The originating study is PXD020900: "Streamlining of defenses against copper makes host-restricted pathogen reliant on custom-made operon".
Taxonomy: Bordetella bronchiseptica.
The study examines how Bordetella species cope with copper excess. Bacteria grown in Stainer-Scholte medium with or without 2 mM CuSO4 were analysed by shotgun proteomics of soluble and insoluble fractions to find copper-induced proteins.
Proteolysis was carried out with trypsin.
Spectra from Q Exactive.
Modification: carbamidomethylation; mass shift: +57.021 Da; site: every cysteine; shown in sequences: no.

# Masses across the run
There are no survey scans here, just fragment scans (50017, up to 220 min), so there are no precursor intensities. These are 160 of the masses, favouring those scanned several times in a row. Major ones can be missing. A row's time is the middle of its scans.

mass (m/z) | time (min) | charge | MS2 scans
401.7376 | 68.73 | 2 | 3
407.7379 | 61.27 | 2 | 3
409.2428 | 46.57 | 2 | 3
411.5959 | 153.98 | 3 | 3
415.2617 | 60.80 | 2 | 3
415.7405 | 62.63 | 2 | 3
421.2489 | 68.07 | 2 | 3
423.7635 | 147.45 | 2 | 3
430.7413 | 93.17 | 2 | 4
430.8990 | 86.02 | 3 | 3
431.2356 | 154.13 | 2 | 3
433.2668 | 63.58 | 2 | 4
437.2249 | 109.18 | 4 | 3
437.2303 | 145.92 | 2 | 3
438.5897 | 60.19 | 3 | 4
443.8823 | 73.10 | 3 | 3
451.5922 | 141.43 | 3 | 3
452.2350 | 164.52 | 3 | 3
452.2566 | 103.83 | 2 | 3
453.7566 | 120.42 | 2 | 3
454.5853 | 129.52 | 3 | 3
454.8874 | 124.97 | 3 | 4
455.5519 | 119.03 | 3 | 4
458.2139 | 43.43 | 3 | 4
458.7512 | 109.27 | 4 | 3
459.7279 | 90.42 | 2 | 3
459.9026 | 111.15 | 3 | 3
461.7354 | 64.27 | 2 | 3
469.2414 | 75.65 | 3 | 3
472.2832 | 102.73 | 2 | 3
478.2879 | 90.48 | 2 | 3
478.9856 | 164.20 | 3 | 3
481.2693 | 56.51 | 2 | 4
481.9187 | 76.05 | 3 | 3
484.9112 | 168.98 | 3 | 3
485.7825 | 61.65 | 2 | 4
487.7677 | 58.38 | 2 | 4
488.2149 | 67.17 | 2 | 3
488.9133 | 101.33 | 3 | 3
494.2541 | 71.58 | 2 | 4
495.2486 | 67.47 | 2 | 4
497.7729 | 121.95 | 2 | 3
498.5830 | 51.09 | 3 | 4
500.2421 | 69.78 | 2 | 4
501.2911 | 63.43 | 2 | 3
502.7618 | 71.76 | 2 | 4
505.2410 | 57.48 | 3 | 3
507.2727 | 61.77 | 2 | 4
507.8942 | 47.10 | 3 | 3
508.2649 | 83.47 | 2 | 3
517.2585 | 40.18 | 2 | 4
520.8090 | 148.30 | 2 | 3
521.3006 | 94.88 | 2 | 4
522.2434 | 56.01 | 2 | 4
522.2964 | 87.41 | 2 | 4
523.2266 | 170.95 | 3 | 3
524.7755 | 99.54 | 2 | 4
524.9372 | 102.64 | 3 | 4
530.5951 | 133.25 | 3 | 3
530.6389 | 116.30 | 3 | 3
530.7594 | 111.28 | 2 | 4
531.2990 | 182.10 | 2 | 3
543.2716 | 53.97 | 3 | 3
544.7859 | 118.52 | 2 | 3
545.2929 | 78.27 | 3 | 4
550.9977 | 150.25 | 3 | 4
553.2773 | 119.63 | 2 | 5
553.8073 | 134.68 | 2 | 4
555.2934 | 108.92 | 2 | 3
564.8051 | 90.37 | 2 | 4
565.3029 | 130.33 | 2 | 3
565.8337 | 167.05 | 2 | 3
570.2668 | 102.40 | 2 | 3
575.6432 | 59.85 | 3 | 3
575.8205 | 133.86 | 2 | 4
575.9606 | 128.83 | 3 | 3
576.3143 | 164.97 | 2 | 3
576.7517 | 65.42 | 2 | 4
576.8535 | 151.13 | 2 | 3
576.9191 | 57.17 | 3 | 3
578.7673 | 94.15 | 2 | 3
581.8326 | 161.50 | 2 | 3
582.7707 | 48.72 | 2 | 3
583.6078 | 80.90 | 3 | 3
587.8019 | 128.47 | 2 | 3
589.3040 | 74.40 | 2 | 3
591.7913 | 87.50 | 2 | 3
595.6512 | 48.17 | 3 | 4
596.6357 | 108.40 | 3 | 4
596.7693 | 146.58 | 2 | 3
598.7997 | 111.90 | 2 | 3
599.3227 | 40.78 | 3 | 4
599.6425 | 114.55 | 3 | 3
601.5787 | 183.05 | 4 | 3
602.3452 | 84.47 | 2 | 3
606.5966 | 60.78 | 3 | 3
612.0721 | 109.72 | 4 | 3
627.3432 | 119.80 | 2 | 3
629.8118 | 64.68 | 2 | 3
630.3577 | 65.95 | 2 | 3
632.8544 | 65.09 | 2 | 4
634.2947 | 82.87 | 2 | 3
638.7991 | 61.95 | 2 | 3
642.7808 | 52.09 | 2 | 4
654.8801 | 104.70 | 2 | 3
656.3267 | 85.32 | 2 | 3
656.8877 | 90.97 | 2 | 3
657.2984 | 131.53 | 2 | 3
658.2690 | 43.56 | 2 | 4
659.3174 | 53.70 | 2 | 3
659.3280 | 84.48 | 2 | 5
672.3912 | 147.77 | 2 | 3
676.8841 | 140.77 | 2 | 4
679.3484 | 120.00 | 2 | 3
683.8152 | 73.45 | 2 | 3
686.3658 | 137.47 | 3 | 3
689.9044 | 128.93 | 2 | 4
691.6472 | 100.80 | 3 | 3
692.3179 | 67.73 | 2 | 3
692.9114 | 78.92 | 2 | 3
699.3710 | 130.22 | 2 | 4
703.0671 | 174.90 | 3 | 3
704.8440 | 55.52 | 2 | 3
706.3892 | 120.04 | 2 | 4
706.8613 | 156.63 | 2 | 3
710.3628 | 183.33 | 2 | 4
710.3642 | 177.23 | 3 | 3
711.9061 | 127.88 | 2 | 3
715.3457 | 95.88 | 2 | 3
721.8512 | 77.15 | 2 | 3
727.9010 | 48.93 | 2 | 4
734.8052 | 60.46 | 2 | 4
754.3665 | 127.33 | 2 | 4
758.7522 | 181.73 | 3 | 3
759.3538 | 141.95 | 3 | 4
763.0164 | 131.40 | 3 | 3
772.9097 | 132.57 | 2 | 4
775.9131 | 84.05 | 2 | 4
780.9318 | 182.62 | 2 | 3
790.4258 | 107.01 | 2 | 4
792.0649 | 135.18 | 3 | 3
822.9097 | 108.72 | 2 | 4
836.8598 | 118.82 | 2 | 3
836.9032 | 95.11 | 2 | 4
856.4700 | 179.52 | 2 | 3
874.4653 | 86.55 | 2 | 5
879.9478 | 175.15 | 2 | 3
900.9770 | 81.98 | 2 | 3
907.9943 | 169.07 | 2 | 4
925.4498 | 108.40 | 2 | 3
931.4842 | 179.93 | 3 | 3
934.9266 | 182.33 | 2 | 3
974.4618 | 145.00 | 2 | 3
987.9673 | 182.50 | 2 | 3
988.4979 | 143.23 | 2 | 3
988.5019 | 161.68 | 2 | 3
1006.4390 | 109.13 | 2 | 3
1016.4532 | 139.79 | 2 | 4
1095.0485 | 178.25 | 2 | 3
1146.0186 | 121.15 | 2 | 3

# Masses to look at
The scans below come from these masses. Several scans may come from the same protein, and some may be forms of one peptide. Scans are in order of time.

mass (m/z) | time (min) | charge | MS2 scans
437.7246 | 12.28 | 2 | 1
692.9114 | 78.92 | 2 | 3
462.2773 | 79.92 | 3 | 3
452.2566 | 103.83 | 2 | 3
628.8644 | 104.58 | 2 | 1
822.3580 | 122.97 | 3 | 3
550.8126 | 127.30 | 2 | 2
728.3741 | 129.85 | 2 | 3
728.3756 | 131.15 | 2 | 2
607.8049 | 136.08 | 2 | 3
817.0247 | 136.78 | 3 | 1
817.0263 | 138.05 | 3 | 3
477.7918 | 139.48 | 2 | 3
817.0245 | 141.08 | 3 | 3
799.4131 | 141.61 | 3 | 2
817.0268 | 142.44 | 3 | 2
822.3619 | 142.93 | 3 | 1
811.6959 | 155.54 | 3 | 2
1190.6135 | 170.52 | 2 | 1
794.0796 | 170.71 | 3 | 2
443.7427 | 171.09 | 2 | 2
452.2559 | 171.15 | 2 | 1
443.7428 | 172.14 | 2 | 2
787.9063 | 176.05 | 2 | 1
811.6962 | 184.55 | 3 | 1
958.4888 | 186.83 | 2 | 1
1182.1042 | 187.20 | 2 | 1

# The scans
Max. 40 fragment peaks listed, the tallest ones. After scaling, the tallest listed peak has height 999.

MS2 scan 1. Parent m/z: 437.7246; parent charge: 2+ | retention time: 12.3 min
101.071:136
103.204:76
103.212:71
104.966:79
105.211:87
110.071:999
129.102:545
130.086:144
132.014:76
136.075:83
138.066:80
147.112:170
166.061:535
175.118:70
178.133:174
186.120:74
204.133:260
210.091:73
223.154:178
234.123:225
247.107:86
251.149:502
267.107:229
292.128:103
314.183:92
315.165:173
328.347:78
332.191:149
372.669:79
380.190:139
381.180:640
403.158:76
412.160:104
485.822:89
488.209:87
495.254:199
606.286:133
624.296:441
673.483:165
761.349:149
Peak assignments:
mz,ion
147.112,y1 +K
204.133,y2 +G
332.191,y3 +Q
495.254,y4 +Y
624.296,y5 +E
761.349,y6 +H
381.180,y6++
251.149,b2 +IH
380.190,b3 +E
129.102,y1-H2O
130.086,y1-NH3
314.183,y3-H2O
315.165,y3-NH3
606.286,y5-H2O
372.669,y6-NH3++
223.154,a2
267.107,int. HE
292.128,int. YQ
101.071,Q immonium
110.071,H immonium
136.075,Y immonium
Proposed peptide: IHEYQGK
Certainty: 0.99

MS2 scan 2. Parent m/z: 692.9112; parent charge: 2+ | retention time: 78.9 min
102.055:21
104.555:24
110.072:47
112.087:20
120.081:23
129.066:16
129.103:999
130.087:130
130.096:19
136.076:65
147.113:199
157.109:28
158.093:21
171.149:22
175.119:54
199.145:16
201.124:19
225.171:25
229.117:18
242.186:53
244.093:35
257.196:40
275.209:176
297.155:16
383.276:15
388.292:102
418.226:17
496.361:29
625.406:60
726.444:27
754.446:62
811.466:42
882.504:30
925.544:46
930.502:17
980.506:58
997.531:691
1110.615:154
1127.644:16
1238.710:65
Peak assignments:
mz,ion
147.113,y1 +K
275.209,y2 +K
388.292,y3 +I
383.276,b3 +RLL
496.361,b4 +I
625.406,b5 +E
754.446,b6 +E
811.466,b7 +G
882.504,b8 +A
997.531,b9 +D
1110.615,b10 +I
1238.710,b11 +K
129.103,y1-H2O
130.087,y1-NH3
257.196,y2-H2O
980.506,b9-NH3
129.066,int. GA
201.124,int. DI-CO
229.117,int. DI
242.186,int. IK
244.093,int. GAD
102.055,E immonium
112.087,R-NH3 immonium
Proposed peptide: RLLIEEGADIKK
Certainty: 0.99

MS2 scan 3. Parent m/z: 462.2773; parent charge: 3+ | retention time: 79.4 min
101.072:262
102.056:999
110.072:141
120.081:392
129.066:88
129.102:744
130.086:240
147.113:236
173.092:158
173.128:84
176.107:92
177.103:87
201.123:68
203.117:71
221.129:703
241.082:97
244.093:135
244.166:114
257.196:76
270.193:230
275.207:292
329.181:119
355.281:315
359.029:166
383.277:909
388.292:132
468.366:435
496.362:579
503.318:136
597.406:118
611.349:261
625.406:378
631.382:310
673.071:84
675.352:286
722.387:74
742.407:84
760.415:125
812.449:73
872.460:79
Same neutral mass as scan 2, in a different charge state and at about the same time. Shared peaks include that scan's b3, b4, b5, y1, y2 and y3.
Peak assignments:
mz,ion
147.113,y1 +K
275.207,y2 +K
388.292,y3 +I
503.318,y4 +D
631.382,y6 +GA
760.415,y7 +E
270.193,b2 +RL
383.277,b3 +L
496.362,b4 +I
625.406,b5 +E
129.102,y1-H2O
130.086,y1-NH3
257.196,y2-H2O
742.407,y7-H2O
611.349,b11-NH3++
355.281,a3
468.366,a4
597.406,a5
101.072,int. GA-CO
129.066,int. GA
244.093,int. GAD
102.056,E immonium
Proposed peptide: RLLIEEGADIKK
Certainty: 0.99

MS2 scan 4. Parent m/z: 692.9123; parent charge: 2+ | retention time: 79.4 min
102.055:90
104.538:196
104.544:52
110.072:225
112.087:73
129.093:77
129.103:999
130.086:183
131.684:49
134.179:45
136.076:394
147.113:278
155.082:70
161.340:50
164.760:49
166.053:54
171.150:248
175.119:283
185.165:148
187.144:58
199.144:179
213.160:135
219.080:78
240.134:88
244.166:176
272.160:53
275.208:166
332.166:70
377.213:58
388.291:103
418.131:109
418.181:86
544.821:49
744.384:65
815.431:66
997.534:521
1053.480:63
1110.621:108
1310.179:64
The same neutral mass as scan 3, in a different charge state and at about the same time. Shared peaks include that scan's y1, y2 and y3.
Peak assignments:
mz,ion
147.113,y1 +K
275.208,y2 +K
388.291,y3 +I
997.534,b9
1110.621,b10 +I
129.103,y1-H2O
130.086,y1-NH3
102.055,E immonium
112.087,R-NH3 immonium
Proposed peptide: RLLIEEGADIKK
Certainty: 0.90

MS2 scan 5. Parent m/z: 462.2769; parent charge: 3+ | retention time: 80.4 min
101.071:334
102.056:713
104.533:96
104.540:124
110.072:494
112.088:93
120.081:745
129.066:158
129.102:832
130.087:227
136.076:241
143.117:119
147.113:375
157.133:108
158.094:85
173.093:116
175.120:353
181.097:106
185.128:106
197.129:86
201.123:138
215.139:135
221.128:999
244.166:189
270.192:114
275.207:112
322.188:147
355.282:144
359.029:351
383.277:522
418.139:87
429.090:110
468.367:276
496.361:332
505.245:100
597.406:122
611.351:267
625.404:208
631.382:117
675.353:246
The same neutral mass as scan 2, in a different charge state, but 2 min later. Recurring here: that scan's b3, b4, b5, y1 and y2.
Peak assignments:
mz,ion
147.113,y1 +K
275.207,y2 +K
631.382,y6
270.192,b2 +RL
383.277,b3 +L
496.361,b4 +I
625.404,b5 +E
129.102,y1-H2O
130.087,y1-NH3
611.351,b11-NH3++
355.282,a3
468.367,a4
597.406,a5
102.056,E immonium
112.088,R-NH3 immonium
Proposed peptide: RLLIEEGADIKK
Certainty: 0.99

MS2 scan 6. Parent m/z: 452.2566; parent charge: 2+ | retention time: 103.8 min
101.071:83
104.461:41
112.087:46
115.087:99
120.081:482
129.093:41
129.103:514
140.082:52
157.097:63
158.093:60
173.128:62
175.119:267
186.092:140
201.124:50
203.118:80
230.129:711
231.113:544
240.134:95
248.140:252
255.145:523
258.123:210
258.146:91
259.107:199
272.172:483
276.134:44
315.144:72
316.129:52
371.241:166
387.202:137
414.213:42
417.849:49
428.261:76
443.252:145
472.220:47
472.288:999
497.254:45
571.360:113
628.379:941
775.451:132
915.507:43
Peak assignments:
mz,ion
175.119,y1 +R
272.172,y2 +P
371.241,y3 +V
472.288,y4 +T
571.360,y5 +V
628.379,y6 +G
775.451,y7 +F
276.134,b2 +QF
158.093,y1-NH3
255.145,y2-NH3
258.123,b2-H2O
259.107,b2-NH3
315.144,b3-H2O
316.129,b3-NH3
414.213,b4-H2O
101.071,a1
248.140,a2
443.252,p-H2O++
129.103,int. GV-CO
157.097,int. GV
173.128,int. VT-CO
201.124,int. VT
240.134,int. GVT-H2O
258.146,int. GVT
112.087,R-NH3 immonium
120.081,F immonium
Proposed peptide: QFGVTVPR
Certainty: 0.99

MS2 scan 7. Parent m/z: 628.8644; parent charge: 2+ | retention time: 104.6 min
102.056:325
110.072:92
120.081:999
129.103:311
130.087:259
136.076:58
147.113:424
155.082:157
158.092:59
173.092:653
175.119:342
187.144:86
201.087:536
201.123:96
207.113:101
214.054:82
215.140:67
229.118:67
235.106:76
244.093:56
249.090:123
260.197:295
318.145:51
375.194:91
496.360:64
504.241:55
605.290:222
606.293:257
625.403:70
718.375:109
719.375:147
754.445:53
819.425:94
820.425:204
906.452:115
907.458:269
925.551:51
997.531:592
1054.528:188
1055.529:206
Against scan 2, this peptide measures about 128.09 Da lighter. Shared peaks include that scan's b4, b5, b6, b9 and y1. Moved by the same mass: scan 2's y3 to 260.197 (y2 here).
Peak assignments:
mz,ion
147.113,y1 +K
260.197,y2 +I
496.360,b4
625.403,b5 +E
754.445,b6 +E
997.531,b9 +GAD
129.103,y1-H2O
130.087,y1-NH3
244.093,int. GAD
102.056,E immonium
Proposed peptide: RLLIEEGADIK
Certainty: 0.99
Likely interfering peptide: AEFSTLTEAER, 2+, precursor 627.30. Ions: y1 175.119, b2 201.087, y4 504.241, y5 605.290, y6 718.375, y7 819.425, y8 906.452

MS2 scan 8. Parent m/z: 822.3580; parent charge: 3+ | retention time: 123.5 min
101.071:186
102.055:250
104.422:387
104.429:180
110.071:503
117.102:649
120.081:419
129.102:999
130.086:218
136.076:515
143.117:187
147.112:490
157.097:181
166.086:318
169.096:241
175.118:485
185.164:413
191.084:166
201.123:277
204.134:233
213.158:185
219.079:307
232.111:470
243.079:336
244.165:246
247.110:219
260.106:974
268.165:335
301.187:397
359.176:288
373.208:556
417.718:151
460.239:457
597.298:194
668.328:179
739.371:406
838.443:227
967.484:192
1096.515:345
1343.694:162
Peak assignments:
mz,ion
147.112,y1 +K
373.208,y3 +PE
460.239,y4 +S
597.298,y5 +H
668.328,y6 +A
739.371,y7 +A
838.443,y8 +V
967.484,y9 +E
1096.515,y10 +E
260.106,b2 +VC
359.176,b3 +V
129.102,y1-H2O
130.086,y1-NH3
232.111,a2
102.055,E immonium
110.071,H immonium
Proposed peptide: VCVM[Oxidation]ASSEGGM[Oxidation]DIEEVAAHSPEK
Certainty: 0.99

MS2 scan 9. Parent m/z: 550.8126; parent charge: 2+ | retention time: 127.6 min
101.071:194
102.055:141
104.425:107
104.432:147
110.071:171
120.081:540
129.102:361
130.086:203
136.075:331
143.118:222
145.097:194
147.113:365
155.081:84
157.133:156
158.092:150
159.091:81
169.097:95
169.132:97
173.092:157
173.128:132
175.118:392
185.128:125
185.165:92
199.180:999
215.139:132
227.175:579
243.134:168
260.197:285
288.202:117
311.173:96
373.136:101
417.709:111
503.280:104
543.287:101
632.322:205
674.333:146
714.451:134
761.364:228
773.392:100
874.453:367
Peak assignments:
mz,ion
147.113,y1 +K
260.197,y2 +I
503.280,y5 +GAD
632.322,y6 +E
761.364,y7 +E
874.453,y8 +I
227.175,b2 +LL
129.102,y1-H2O
130.086,y1-NH3
199.180,a2
373.136,int. EGAD
102.055,E immonium
Proposed peptide: LLIEEGADIK
Certainty: 0.99

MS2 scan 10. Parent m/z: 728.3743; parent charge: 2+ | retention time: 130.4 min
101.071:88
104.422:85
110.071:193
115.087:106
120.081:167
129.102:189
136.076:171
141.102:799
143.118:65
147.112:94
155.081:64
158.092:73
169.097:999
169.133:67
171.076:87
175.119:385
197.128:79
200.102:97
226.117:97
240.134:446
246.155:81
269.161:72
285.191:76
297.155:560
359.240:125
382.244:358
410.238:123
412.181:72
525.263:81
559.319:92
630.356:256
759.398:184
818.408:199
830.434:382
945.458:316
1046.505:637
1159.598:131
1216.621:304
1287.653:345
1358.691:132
Peak assignments:
mz,ion
175.119,y1 +R
246.155,y2 +A
359.240,y3 +L
559.319,y5 +AE
630.356,y6 +A
759.398,y7 +E
830.434,y8 +A
945.458,y9 +D
1046.505,y10 +T
1159.598,y11 +L
1216.621,y12 +G
1287.653,y13 +A
1358.691,y14 +A
169.097,b2 +PA
240.134,b3 +A
297.155,b4 +G
410.238,b5 +L
158.092,y1-NH3
141.102,a2
269.161,a4
382.244,a5
200.102,int. AAG
Proposed peptide: PAAGLTDAEAAELAR
Certainty: 0.99

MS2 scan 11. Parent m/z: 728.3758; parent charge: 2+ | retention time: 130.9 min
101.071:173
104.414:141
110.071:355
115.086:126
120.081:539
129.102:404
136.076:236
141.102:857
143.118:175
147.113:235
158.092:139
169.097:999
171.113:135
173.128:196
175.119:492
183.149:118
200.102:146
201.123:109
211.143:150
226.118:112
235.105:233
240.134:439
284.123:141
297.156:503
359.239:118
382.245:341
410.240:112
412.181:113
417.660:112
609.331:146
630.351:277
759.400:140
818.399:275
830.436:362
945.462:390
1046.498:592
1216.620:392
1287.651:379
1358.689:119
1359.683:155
The same precursor as scan 10. Recurring here: scan 10's y3, y6, y7, y8, y9, y12, y13 and y14.
Peak assignments:
mz,ion
175.119,y1 +R
359.239,y3 +LA
630.351,y6 +AAE
759.400,y7 +E
830.436,y8 +A
945.462,y9 +D
1216.620,y12 +GLT
1287.651,y13 +A
1358.689,y14 +A
169.097,b2 +PA
240.134,b3 +A
297.156,b4 +G
410.240,b5 +L
158.092,y1-NH3
141.102,a2
382.245,a5
143.118,int. GL-CO
171.113,int. GL
200.102,int. AAG
1359.683,y14 isotope
Proposed peptide: PAAGLTDAEAAELAR
Certainty: 0.99

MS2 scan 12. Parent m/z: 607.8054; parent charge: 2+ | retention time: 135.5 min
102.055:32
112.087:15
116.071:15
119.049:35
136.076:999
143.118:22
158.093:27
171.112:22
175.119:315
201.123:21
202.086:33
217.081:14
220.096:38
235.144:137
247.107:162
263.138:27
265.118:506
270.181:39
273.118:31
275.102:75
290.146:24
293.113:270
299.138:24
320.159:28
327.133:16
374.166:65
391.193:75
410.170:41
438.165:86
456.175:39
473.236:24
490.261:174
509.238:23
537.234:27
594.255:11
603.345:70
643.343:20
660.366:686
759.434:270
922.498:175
Peak assignments:
mz,ion
175.119,y1 +R
290.146,y2 +D
391.193,y3 +T
490.261,y4 +V
603.345,y5 +I
660.366,y6 +G
759.434,y7 +V
922.498,y8 +Y
293.113,b2 +EY
456.175,b3 +Y
158.093,y1-NH3
273.118,y2-NH3
374.166,y3-NH3
473.236,y4-NH3
643.343,y6-NH3
275.102,b2-H2O
438.165,b3-H2O
537.234,b4-H2O
594.255,b5-H2O
102.055,a1
265.118,a2
143.118,int. GI-CO
171.112,int. GI
201.123,int. VT
217.081,int. TD
235.144,int. YV-CO
263.138,int. YV
270.181,int. VGI
299.138,int. YY-CO
320.159,int. YVG
327.133,int. YY
112.087,R-NH3 immonium
136.076,Y immonium
Proposed peptide: EYYVGIVTDR
Certainty: 0.99

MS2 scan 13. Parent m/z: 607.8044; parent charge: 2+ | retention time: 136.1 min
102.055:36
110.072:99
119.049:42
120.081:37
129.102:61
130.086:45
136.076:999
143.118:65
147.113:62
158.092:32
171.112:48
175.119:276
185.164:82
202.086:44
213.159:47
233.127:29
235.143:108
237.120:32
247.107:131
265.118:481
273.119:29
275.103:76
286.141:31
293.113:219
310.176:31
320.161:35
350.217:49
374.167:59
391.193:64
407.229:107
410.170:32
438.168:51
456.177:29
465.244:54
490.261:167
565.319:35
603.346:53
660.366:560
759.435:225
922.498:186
Same precursor as scan 12. Shared peaks include scan 12's b3, y1, y3, y4, y5, y6, y7 and y8.
Peak assignments:
mz,ion
175.119,y1 +R
391.193,y3 +TD
490.261,y4 +V
603.346,y5 +I
660.366,y6 +G
759.435,y7 +V
922.498,y8 +Y
293.113,b2 +EY
456.177,b3 +Y
158.092,y1-NH3
273.119,y2-NH3
374.167,y3-NH3
275.103,b2-H2O
438.168,b3-H2O
102.055,a1
265.118,a2
143.118,int. GI-CO
171.112,int. GI
185.164,int. IV-CO
213.159,int. IV
320.161,int. YVG
136.076,Y immonium
Proposed peptide: EYYVGIVTDR
Certainty: 0.99

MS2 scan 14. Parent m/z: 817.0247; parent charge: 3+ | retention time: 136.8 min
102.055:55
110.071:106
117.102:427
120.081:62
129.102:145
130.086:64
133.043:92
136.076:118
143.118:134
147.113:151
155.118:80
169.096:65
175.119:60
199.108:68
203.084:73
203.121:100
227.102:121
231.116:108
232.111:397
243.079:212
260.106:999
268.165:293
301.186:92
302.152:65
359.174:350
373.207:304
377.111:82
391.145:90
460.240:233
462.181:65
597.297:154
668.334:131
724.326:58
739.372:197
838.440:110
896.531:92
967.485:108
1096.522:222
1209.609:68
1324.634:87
Against scan 8, this peptide measures about 16.00 Da lighter. The peaks in common include scan 8's y3, y4, y5, y6, y7, y8, y9 and y10.
Peak assignments:
mz,ion
147.113,y1 +K
373.207,y3 +PE
460.240,y4 +S
597.297,y5 +H
668.334,y6 +A
739.372,y7 +A
838.440,y8 +V
967.485,y9 +E
1096.522,y10 +E
1209.609,y11 +I
1324.634,y12 +D
260.106,b2 +VC
359.174,b3 +V
129.102,y1-H2O
130.086,y1-NH3
232.111,a2
199.108,int. PE-CO
203.084,int. MA
203.121,int. VM-CO
227.102,int. PE
231.116,int. VM
302.152,int. VMA
377.111,int. GGM[Oxidation]D
391.145,int. CVM
462.181,int. CVMA
102.055,E immonium
110.071,H immonium
133.043,C(cam) immonium
Proposed peptide: VCVMASSEGGM[Oxidation]DIEEVAAHSPEK
Certainty: 0.60
Other possibilities: VCVM[Oxidation]ASSEGGMDIEEVAAHSPEK (0.40)
Too few site-determining ions to place the modification firmly.

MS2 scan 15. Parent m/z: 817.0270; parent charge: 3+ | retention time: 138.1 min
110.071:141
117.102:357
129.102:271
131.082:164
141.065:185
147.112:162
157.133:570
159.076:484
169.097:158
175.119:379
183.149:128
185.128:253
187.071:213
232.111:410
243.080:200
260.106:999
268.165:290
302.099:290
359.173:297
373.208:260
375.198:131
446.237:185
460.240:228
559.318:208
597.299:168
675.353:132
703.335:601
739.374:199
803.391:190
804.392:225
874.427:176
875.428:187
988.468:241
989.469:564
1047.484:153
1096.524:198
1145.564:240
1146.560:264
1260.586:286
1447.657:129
Peak assignments:
mz,ion
147.112,y1 +K
373.208,y3 +PE
460.240,y4 +S
597.299,y5 +H
739.374,y7 +AA
1096.524,y10 +EEV
260.106,b2 +VC
359.173,b3 +V
129.102,y1-H2O
232.111,a2
110.071,H immonium
Proposed peptide: VCVMASSEGGM[Oxidation]DIEEVAAHSPEK
Certainty: 0.50
Other possibilities: VCVM[Oxidation]ASSEGGMDIEEVAAHSPEK (0.40)
Too few site-determining ions to place the modification firmly.

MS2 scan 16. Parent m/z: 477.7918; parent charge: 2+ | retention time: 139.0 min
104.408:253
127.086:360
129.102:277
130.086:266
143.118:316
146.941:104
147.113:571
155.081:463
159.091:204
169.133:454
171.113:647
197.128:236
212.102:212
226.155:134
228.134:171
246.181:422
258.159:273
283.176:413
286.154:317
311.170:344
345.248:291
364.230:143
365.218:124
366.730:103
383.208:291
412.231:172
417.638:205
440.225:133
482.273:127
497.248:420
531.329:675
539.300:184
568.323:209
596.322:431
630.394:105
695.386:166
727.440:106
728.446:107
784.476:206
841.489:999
Peak assignments:
mz,ion
147.113,y1 +K
246.181,y2 +V
345.248,y3 +V
531.329,y4 +W
630.394,y5 +V
727.440,y6 +P
364.230,y6++
784.476,y7 +G
841.489,y8 +G
171.113,b2 +LG
228.134,b3 +G
129.102,y1-H2O
130.086,y1-NH3
143.118,a2
127.086,int. GP-CO
155.081,int. GP
169.133,int. PV-CO
197.128,int. PV
212.102,int. GGP
258.159,int. VW-CO
286.154,int. VW
311.170,int. GGPV
383.208,int. PVW
440.225,int. GPVW
482.273,int. PVWV
159.091,W immonium
Proposed peptide: LGGPVWVVK
Certainty: 0.99

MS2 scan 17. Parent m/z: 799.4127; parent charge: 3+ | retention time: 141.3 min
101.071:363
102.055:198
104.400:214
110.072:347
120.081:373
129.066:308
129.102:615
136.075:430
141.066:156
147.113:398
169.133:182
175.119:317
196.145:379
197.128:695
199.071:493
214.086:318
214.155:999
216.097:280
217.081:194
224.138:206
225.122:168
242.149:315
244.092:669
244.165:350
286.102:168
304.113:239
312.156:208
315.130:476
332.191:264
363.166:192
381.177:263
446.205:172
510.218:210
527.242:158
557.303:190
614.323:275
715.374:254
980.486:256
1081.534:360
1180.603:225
Peak assignments:
mz,ion
147.113,y1 +K
332.191,y3 +GQ
557.303,y5 +PQ
614.323,y6 +G
715.374,y7 +T
980.486,y9 +HQ
1081.534,y10 +T
1180.603,y11 +V
242.149,b2 +QL
129.102,y1-H2O
224.138,b2-H2O
225.122,b2-NH3
312.156,b3-NH3
527.242,b5-H2O
101.071,a1
214.155,a2
286.102,int. SSE-H2O
304.113,int. SSE
446.205,int. LGM[Oxidation]Q
102.055,E immonium
110.072,H immonium
Proposed peptide: QLSSEILGM[Oxidation]QLVTHQTGPQGQK
Certainty: 0.90

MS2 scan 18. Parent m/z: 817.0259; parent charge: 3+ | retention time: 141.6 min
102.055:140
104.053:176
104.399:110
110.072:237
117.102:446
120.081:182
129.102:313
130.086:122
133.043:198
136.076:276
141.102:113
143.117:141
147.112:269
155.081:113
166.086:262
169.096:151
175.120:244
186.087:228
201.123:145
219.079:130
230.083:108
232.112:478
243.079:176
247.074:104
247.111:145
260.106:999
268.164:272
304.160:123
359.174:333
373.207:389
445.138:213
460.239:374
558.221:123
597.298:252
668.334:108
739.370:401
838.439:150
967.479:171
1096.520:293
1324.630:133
Against scan 8, this peptide measures about 16.00 Da lighter. The peaks in common include scan 8's y3, y4, y5, y6, y7, y8, y9 and y10.
Peak assignments:
mz,ion
147.112,y1 +K
373.207,y3 +PE
460.239,y4 +S
597.298,y5 +H
668.334,y6 +A
739.370,y7 +A
838.439,y8 +V
967.479,y9 +E
1096.520,y10 +E
1324.630,y12 +DI
260.106,b2 +VC
359.174,b3 +V
129.102,y1-H2O
130.086,y1-NH3
232.112,a2
219.079,int. M[Oxidation]A
247.074,int. MD
247.111,int. VM[Oxidation]
102.055,E immonium
104.053,M immonium
110.072,H immonium
133.043,C(cam) immonium
Proposed peptide: VCVM[Oxidation]ASSEGGMDIEEVAAHSPEK
Certainty: 0.55
Other possibilities: VCVMASSEGGM[Oxidation]DIEEVAAHSPEK (0.45)
Too few site-determining ions to place the modification firmly.

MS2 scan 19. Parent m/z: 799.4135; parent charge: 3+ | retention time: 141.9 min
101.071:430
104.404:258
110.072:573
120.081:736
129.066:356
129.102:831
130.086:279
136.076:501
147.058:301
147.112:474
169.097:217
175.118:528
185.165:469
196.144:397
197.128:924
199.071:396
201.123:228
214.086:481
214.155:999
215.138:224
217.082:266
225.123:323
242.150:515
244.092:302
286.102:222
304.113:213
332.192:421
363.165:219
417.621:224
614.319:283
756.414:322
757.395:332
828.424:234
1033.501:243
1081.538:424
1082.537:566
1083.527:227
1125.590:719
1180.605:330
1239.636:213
The same precursor as scan 17. Recurring here: scan 17's b2, y1, y3, y6, y10 and y11.
Peak assignments:
mz,ion
147.112,y1 +K
332.192,y3 +GQ
614.319,y6 +GPQ
1081.538,y10
1180.605,y11 +V
242.150,b2 +QL
129.102,y1-H2O
130.086,y1-NH3
225.123,b2-NH3
101.071,a1
214.155,a2
286.102,int. SSE-H2O
304.113,int. SSE
110.072,H immonium
1082.537,y10 isotope
Proposed peptide: QLSSEILGM[Oxidation]QLVTHQTGPQGQK
Certainty: 0.90

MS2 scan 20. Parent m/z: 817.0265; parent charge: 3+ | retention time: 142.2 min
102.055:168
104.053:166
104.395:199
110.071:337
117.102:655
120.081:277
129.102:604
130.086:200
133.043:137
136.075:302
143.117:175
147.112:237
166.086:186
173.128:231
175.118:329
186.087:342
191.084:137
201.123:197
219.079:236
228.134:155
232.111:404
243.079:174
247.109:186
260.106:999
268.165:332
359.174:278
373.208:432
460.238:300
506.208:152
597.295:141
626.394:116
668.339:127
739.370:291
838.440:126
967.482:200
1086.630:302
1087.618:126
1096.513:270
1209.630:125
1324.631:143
Relative to scan 8, this peptide measures about 15.99 Da lighter. Shared peaks include that scan's y3, y4, y5, y6, y7, y8, y9 and y10.
Peak assignments:
mz,ion
147.112,y1 +K
373.208,y3 +PE
460.238,y4 +S
597.295,y5 +H
668.339,y6 +A
739.370,y7 +A
838.440,y8 +V
967.482,y9 +E
1096.513,y10 +E
1324.631,y12 +DI
260.106,b2 +VC
359.174,b3 +V
506.208,b4 +M[Oxidation]
129.102,y1-H2O
130.086,y1-NH3
232.111,a2
191.084,int. M[Oxidation]A-CO
219.079,int. M[Oxidation]A
247.109,int. VM[Oxidation]
102.055,E immonium
104.053,M immonium
110.071,H immonium
133.043,C(cam) immonium
Proposed peptide: VCVM[Oxidation]ASSEGGMDIEEVAAHSPEK
Certainty: 0.90
Other possibilities: VCVMASSEGGM[Oxidation]DIEEVAAHSPEK (0.10)
Too few site-determining ions to place the modification firmly.

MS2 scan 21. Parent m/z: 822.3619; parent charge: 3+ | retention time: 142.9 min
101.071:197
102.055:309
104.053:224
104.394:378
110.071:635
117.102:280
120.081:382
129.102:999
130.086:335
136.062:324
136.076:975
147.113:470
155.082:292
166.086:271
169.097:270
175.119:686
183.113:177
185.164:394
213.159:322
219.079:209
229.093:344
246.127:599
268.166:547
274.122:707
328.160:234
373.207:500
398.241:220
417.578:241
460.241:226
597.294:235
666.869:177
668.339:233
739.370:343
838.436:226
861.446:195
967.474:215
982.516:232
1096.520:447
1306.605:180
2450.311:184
Same precursor as scan 8, but 19 min later. The peaks in common include that scan's y3, y4, y5, y6, y7, y8, y9 and y10.
Peak assignments:
mz,ion
147.113,y1 +K
373.207,y3 +PE
460.241,y4 +S
597.294,y5 +H
668.339,y6 +A
739.370,y7 +A
838.436,y8 +V
967.474,y9 +E
1096.520,y10 +E
129.102,y1-H2O
130.086,y1-NH3
1306.605,y12-H2O
102.055,E immonium
104.053,M immonium
110.071,H immonium
Proposed peptide: VCVM[Oxidation]ASSEGGM[Oxidation]DIEEVAAHSPEK
Certainty: 0.90

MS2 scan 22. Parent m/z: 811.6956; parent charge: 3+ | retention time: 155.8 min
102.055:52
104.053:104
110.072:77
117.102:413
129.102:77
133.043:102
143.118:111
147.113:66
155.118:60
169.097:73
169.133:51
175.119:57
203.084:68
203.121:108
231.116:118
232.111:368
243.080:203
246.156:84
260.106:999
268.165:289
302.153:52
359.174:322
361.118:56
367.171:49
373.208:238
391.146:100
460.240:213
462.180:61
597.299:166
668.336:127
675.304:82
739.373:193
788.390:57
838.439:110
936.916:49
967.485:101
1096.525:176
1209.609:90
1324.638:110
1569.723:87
Compared with scan 20, this peptide measures about 15.99 Da lighter. Shared peaks include that scan's y4, y5, y6, y7, y8, y9, y10 and y12.
Peak assignments:
mz,ion
147.113,y1 +K
373.208,y3 +PE
460.240,y4 +S
597.299,y5 +H
668.336,y6 +A
739.373,y7 +A
838.439,y8 +V
967.485,y9 +E
1096.525,y10 +E
1209.609,y11 +I
1324.638,y12 +D
1569.723,y15 +GGM
936.916,y18++ +SSE
260.106,b2 +VC
359.174,b3 +V
129.102,y1-H2O
232.111,a2
203.084,int. MA
203.121,int. VM-CO
231.116,int. VM
302.153,int. VMA
361.118,int. GGMD
367.171,int. AAHS
391.146,int. CVM
462.180,int. CVMA
102.055,E immonium
104.053,M immonium
110.072,H immonium
133.043,C(cam) immonium
Proposed peptide: VCVMASSEGGMDIEEVAAHSPEK
Certainty: 0.99

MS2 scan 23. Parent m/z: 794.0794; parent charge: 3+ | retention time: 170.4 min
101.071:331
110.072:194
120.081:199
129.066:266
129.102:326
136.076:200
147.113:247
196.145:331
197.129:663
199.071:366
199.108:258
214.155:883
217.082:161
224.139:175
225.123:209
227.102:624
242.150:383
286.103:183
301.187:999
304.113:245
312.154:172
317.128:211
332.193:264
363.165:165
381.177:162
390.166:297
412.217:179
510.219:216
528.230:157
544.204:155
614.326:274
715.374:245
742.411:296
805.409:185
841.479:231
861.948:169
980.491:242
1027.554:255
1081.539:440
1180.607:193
Relative to scan 17, the neutral mass is about 16.00 Da lighter. Recurring here: scan 17's b2, y1, y3, y6, y7, y9, y10 and y11.
Peak assignments:
mz,ion
147.113,y1 +K
332.193,y3 +GQ
614.326,y6 +GPQ
715.374,y7 +T
980.491,y9 +HQ
1081.539,y10 +T
1180.607,y11 +V
805.409,y15++
861.948,y16++ +L
242.150,b2 +QL
129.102,y1-H2O
224.139,b2-H2O
225.123,b2-NH3
312.154,b3-NH3
528.230,b5-NH3
101.071,a1
214.155,a2
301.187,a3
199.071,int. SE-H2O
217.082,int. SE
286.103,int. SSE-H2O
304.113,int. SSE
317.128,int. GMQ
110.072,H immonium
Proposed peptide: QLSSEILGMQLVTHQTGPQGQK
Certainty: 0.90

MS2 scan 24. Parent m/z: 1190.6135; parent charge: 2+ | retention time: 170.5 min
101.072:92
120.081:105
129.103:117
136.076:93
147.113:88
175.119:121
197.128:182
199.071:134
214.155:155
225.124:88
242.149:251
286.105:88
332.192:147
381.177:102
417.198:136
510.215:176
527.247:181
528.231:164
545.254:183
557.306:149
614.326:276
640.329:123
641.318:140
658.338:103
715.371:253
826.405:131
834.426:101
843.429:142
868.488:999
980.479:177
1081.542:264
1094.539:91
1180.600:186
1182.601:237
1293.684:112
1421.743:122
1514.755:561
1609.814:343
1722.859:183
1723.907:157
The same neutral mass as scan 23, at another charge and at about the same time. Shared peaks include scan 23's b2, y1, y3, y6, y7, y9, y10 and y11.
Peak assignments:
mz,ion
147.113,y1 +K
332.192,y3 +GQ
557.306,y5 +PQ
614.326,y6 +G
715.371,y7 +T
843.429,y8 +Q
980.479,y9 +H
1081.542,y10 +T
1180.600,y11 +V
1293.684,y12 +L
1421.743,y13 +Q
1609.814,y15 +GM
242.149,b2 +QL
545.254,b5 +SSE
658.338,b6 +I
129.103,y1-H2O
826.405,y8-NH3
225.124,b2-NH3
527.247,b5-H2O
528.231,b5-NH3
640.329,b6-H2O
641.318,b6-NH3
1182.601,b11-H2O
101.072,a1
214.155,a2
417.198,int. LSSE
Proposed peptide: QLSSEILGMQLVTHQTGPQGQK
Certainty: 0.99

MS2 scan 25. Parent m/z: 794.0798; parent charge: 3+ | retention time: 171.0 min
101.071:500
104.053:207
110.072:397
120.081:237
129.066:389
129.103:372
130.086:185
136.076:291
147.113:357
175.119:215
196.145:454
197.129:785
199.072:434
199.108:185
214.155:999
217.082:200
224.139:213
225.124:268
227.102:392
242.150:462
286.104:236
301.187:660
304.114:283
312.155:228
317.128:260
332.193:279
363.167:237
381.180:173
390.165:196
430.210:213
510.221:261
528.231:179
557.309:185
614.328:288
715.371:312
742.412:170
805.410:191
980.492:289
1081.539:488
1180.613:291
The same precursor as scan 23. The peaks in common include scan 23's y1, y3, y6, y7, y9, y10, y11 and y15++.
Peak assignments:
mz,ion
147.113,y1 +K
332.193,y3 +GQ
557.309,y5 +PQ
614.328,y6 +G
715.371,y7 +T
980.492,y9 +HQ
1081.539,y10 +T
1180.613,y11 +V
805.410,y15++
242.150,b2 +QL
129.103,y1-H2O
130.086,y1-NH3
224.139,b2-H2O
225.124,b2-NH3
312.155,b3-NH3
528.231,b5-NH3
101.071,a1
214.155,a2
301.187,a3
199.072,int. SE-H2O
217.082,int. SE
286.104,int. SSE-H2O
304.114,int. SSE
317.128,int. GMQ
430.210,int. LGMQ
104.053,M immonium
110.072,H immonium
Proposed peptide: QLSSEILGMQLVTHQTGPQGQK
Certainty: 0.90

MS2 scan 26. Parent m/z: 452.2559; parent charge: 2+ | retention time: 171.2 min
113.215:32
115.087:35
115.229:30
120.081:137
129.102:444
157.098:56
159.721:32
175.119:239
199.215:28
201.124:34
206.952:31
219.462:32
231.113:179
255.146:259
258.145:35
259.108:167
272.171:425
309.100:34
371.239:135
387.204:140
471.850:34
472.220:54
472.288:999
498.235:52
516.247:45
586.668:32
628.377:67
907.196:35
The same precursor as scan 6, but 67 min later. Recurring here: that scan's y1, y2, y3, y4 and y6.
Peak assignments:
mz,ion
175.119,y1 +R
272.171,y2 +P
371.239,y3 +V
472.288,y4 +T
628.377,y6 +GV
255.146,y2-NH3
259.108,b2-NH3
516.247,b5-NH3
129.102,int. GV-CO
157.098,int. GV
201.124,int. VT
258.145,int. GVT
120.081,F immonium
Proposed peptide: QFGVTVPR
Certainty: 0.99

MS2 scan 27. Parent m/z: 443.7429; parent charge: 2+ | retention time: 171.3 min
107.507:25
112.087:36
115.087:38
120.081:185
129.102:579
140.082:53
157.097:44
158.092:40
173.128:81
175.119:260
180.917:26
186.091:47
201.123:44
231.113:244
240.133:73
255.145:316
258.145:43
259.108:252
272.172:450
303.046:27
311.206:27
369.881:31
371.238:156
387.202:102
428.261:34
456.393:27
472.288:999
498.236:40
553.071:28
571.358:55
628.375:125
Relative to scan 26, this peptide measures about 17.03 Da lighter. Shared peaks include scan 26's y1, y2, y3, y4 and y6.
Peak assignments:
mz,ion
175.119,y1 +R
272.172,y2 +P
371.238,y3 +V
472.288,y4 +T
571.358,y5 +V
628.375,y6 +G
259.108,b2 +[Gln->pyro-Glu]-QF
158.092,y1-NH3
255.145,y2-NH3
498.236,b5-H2O
231.113,a2
129.102,int. GV-CO
157.097,int. GV
173.128,int. VT-CO
201.123,int. VT
240.133,int. GVT-H2O
258.145,int. GVT
112.087,R-NH3 immonium
120.081,F immonium
Proposed peptide: [Gln->pyro-Glu]-QFGVTVPR
Certainty: 0.99

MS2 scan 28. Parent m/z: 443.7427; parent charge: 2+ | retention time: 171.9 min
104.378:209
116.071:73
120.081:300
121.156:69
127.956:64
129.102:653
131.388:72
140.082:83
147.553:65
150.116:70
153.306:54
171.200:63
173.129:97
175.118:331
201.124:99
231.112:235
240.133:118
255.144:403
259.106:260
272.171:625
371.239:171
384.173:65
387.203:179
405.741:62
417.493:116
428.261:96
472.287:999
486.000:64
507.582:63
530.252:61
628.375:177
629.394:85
Same precursor as scan 27. The peaks in common include that scan's b2, y1, y2, y3, y4 and y6.
Peak assignments:
mz,ion
175.118,y1 +R
272.171,y2 +P
371.239,y3 +V
472.287,y4 +T
628.375,y6 +GV
259.106,b2 +[Gln->pyro-Glu]-QF
255.144,y2-NH3
231.112,a2
173.129,int. VT-CO
201.124,int. VT
120.081,F immonium
Proposed peptide: [Gln->pyro-Glu]-QFGVTVPR
Certainty: 0.99

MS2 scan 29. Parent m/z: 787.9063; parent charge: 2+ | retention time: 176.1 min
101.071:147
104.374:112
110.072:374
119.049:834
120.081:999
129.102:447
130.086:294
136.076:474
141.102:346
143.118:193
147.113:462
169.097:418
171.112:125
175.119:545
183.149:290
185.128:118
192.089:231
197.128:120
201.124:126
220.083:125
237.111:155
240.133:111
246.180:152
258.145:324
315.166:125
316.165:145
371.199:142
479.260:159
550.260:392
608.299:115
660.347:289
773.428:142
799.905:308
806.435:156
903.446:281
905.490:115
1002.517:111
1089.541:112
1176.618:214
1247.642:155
Peak assignments:
mz,ion
147.113,y1 +K
903.446,y9
1002.517,y10 +V
1089.541,y11 +S
171.112,b2 +GI
129.102,y1-H2O
130.086,y1-NH3
258.145,y2-H2O
143.118,a2
316.165,int. PAF
120.081,F immonium
Proposed peptide: GIPAFSVDEAVAAAEK
Certainty: 0.90

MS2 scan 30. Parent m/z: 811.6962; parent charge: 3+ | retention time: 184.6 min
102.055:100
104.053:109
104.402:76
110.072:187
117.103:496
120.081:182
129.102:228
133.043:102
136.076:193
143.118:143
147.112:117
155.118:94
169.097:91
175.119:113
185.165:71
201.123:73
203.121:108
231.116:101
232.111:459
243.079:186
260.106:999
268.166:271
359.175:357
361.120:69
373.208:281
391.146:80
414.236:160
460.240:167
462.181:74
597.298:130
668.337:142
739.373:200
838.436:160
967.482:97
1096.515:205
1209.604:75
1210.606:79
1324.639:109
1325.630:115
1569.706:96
Same precursor as scan 22, but 29 min later. Recurring here: scan 22's y6, y7, y8, y9, y10, y11, y12 and y15.
Peak assignments:
mz,ion
147.112,y1 +K
373.208,y3 +PE
460.240,y4 +S
597.298,y5 +H
668.337,y6 +A
739.373,y7 +A
838.436,y8 +V
967.482,y9 +E
1096.515,y10 +E
1209.604,y11 +I
1324.639,y12 +D
1569.706,y15 +GGM
260.106,b2 +VC
359.175,b3 +V
129.102,y1-H2O
232.111,a2
203.121,int. VM-CO
231.116,int. VM
391.146,int. CVM
462.181,int. CVMA
102.055,E immonium
104.053,M immonium
110.072,H immonium
133.043,C(cam) immonium
1210.606,y11 isotope
Proposed peptide: VCVMASSEGGMDIEEVAAHSPEK
Certainty: 0.99

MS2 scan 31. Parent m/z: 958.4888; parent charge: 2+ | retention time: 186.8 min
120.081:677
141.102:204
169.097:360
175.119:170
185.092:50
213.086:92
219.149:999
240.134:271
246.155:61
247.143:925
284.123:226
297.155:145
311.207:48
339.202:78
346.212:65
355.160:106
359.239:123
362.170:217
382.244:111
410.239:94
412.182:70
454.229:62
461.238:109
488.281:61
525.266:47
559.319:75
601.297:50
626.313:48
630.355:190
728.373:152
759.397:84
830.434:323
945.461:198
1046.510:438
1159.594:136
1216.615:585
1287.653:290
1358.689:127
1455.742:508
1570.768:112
Compared with scan 11, this peptide measures about 460.23 Da heavier. Recurring here: scan 11's y3, y6, y7, y8, y9, y12, y13 and y14.
Peak assignments:
mz,ion
175.119,y1 +R
246.155,y2 +A
359.239,y3 +L
488.281,y4 +E
559.319,y5 +A
630.355,y6 +A
759.397,y7 +E
830.434,y8 +A
945.461,y9 +D
1046.510,y10 +T
1159.594,y11 +L
1216.615,y12 +G
1287.653,y13 +A
1358.689,y14 +A
1455.742,y15 +P
728.373,y15++
1570.768,y16 +D
247.143,b2 +VF
346.212,b3 +V
461.238,b4 +D
219.149,a2
141.102,int. PA-CO
169.097,int. PA
185.092,int. DP-CO
213.086,int. DP
240.134,int. PAA
284.123,int. DPA
297.155,int. PAAG
355.160,int. DPAA
362.170,int. FVD
410.239,int. PAAGL
120.081,F immonium
Proposed peptide: VFVDPAAGLTDAEAAELAR
Certainty: 0.99

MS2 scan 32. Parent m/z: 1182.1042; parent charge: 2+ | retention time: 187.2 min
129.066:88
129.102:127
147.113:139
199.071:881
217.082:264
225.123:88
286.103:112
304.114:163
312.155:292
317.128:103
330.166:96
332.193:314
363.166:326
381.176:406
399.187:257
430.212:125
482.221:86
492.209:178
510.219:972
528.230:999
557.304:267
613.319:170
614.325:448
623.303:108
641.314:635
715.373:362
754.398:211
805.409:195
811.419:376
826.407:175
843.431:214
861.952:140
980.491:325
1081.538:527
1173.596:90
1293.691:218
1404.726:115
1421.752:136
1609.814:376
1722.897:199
Relative to scan 24, the neutral mass is about 17.02 Da lighter. The peaks in common include that scan's y6, y7, y8, y9, y10, y12, y13 and y15. Moved by the same mass: that scan's b2 to 225.123, b5 to 528.230, b6 to 641.314.
Peak assignments:
mz,ion
147.113,y1 +K
332.193,y3 +GQ
557.304,y5 +PQ
614.325,y6 +G
715.373,y7 +T
843.431,y8 +Q
980.491,y9 +H
1081.538,y10 +T
1293.691,y12 +LV
1421.752,y13 +Q
1609.814,y15 +GM
805.409,y15++
1722.897,y16 +L
861.952,y16++
225.123,b2 +[Gln->pyro-Glu]-QL
312.155,b3 +S
399.187,b4 +S
528.230,b5 +E
641.314,b6 +I
754.398,b7 +L
811.419,b8 +G
129.102,y1-H2O
826.407,y8-NH3
1404.726,y13-NH3
381.176,b4-H2O
510.219,b5-H2O
623.303,b6-H2O
613.319,a6
1173.596,p-NH3++
199.071,int. SE-H2O
217.082,int. SE
286.103,int. SSE-H2O
304.114,int. SSE
317.128,int. GMQ
330.166,int. SEI
430.212,int. LGMQ
Proposed peptide: [Gln->pyro-Glu]-QLSSEILGMQLVTHQTGPQGQK
Certainty: 0.99

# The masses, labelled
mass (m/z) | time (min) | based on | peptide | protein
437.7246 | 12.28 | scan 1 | IHEYQGK | sucC
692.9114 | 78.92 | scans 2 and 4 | RLLIEEGADIKK | sucC
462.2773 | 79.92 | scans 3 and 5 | RLLIEEGADIKK | sucC
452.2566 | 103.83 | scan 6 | QFGVTVPR | sucC
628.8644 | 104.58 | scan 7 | RLLIEEGADIK | sucC
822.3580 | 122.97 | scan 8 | VCVM[Oxidation]ASSEGGM[Oxidation]DIEEVAAHSPEK | sucC
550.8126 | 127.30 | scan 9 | LLIEEGADIK | sucC
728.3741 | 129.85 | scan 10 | PAAGLTDAEAAELAR | sucC
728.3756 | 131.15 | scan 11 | PAAGLTDAEAAELAR | sucC
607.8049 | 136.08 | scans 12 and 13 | EYYVGIVTDR | sucC
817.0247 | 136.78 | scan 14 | VCVMASSEGGM[Oxidation]DIEEVAAHSPEK (site uncertain) | sucC
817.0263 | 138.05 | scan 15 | VCVMASSEGGM[Oxidation]DIEEVAAHSPEK (site uncertain) | sucC
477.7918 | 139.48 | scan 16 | LGGPVWVVK | sucC
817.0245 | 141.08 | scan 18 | VCVM[Oxidation]ASSEGGMDIEEVAAHSPEK (site uncertain) | sucC
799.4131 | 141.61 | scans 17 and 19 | QLSSEILGM[Oxidation]QLVTHQTGPQGQK | sucC
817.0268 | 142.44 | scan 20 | VCVM[Oxidation]ASSEGGMDIEEVAAHSPEK (site uncertain) | sucC
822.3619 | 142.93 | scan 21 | VCVM[Oxidation]ASSEGGM[Oxidation]DIEEVAAHSPEK | sucC
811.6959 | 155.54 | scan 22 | VCVMASSEGGMDIEEVAAHSPEK | sucC
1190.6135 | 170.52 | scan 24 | QLSSEILGMQLVTHQTGPQGQK | sucC
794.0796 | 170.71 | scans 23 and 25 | QLSSEILGMQLVTHQTGPQGQK | sucC
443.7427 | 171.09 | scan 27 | [Gln->pyro-Glu]-QFGVTVPR | sucC
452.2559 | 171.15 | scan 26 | QFGVTVPR | sucC
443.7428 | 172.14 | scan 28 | [Gln->pyro-Glu]-QFGVTVPR | sucC
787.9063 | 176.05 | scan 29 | GIPAFSVDEAVAAAEK | sucC
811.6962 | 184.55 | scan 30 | VCVMASSEGGMDIEEVAAHSPEK | sucC
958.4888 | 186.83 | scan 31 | VFVDPAAGLTDAEAAELAR | sucC
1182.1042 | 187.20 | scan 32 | [Gln->pyro-Glu]-QLSSEILGMQLVTHQTGPQGQK | sucC

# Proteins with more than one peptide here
- Scans 1, 2, 3, 4, 5, 6, 7, 8, 9, 10, 11, 12, 13, 14, 15, 16, 17, 18, 19, 20, 21, 22, 23, 24, 25, 26, 27, 28, 29, 30, 31 and 32: 12 peptides of Succinate--CoA ligase [ADP-forming] subunit beta (sucC, Q7WKM5). These scans cover residues 3-9, 14-46, 71-92, 95-116, 121-143 and 147-165 of its 386 residues.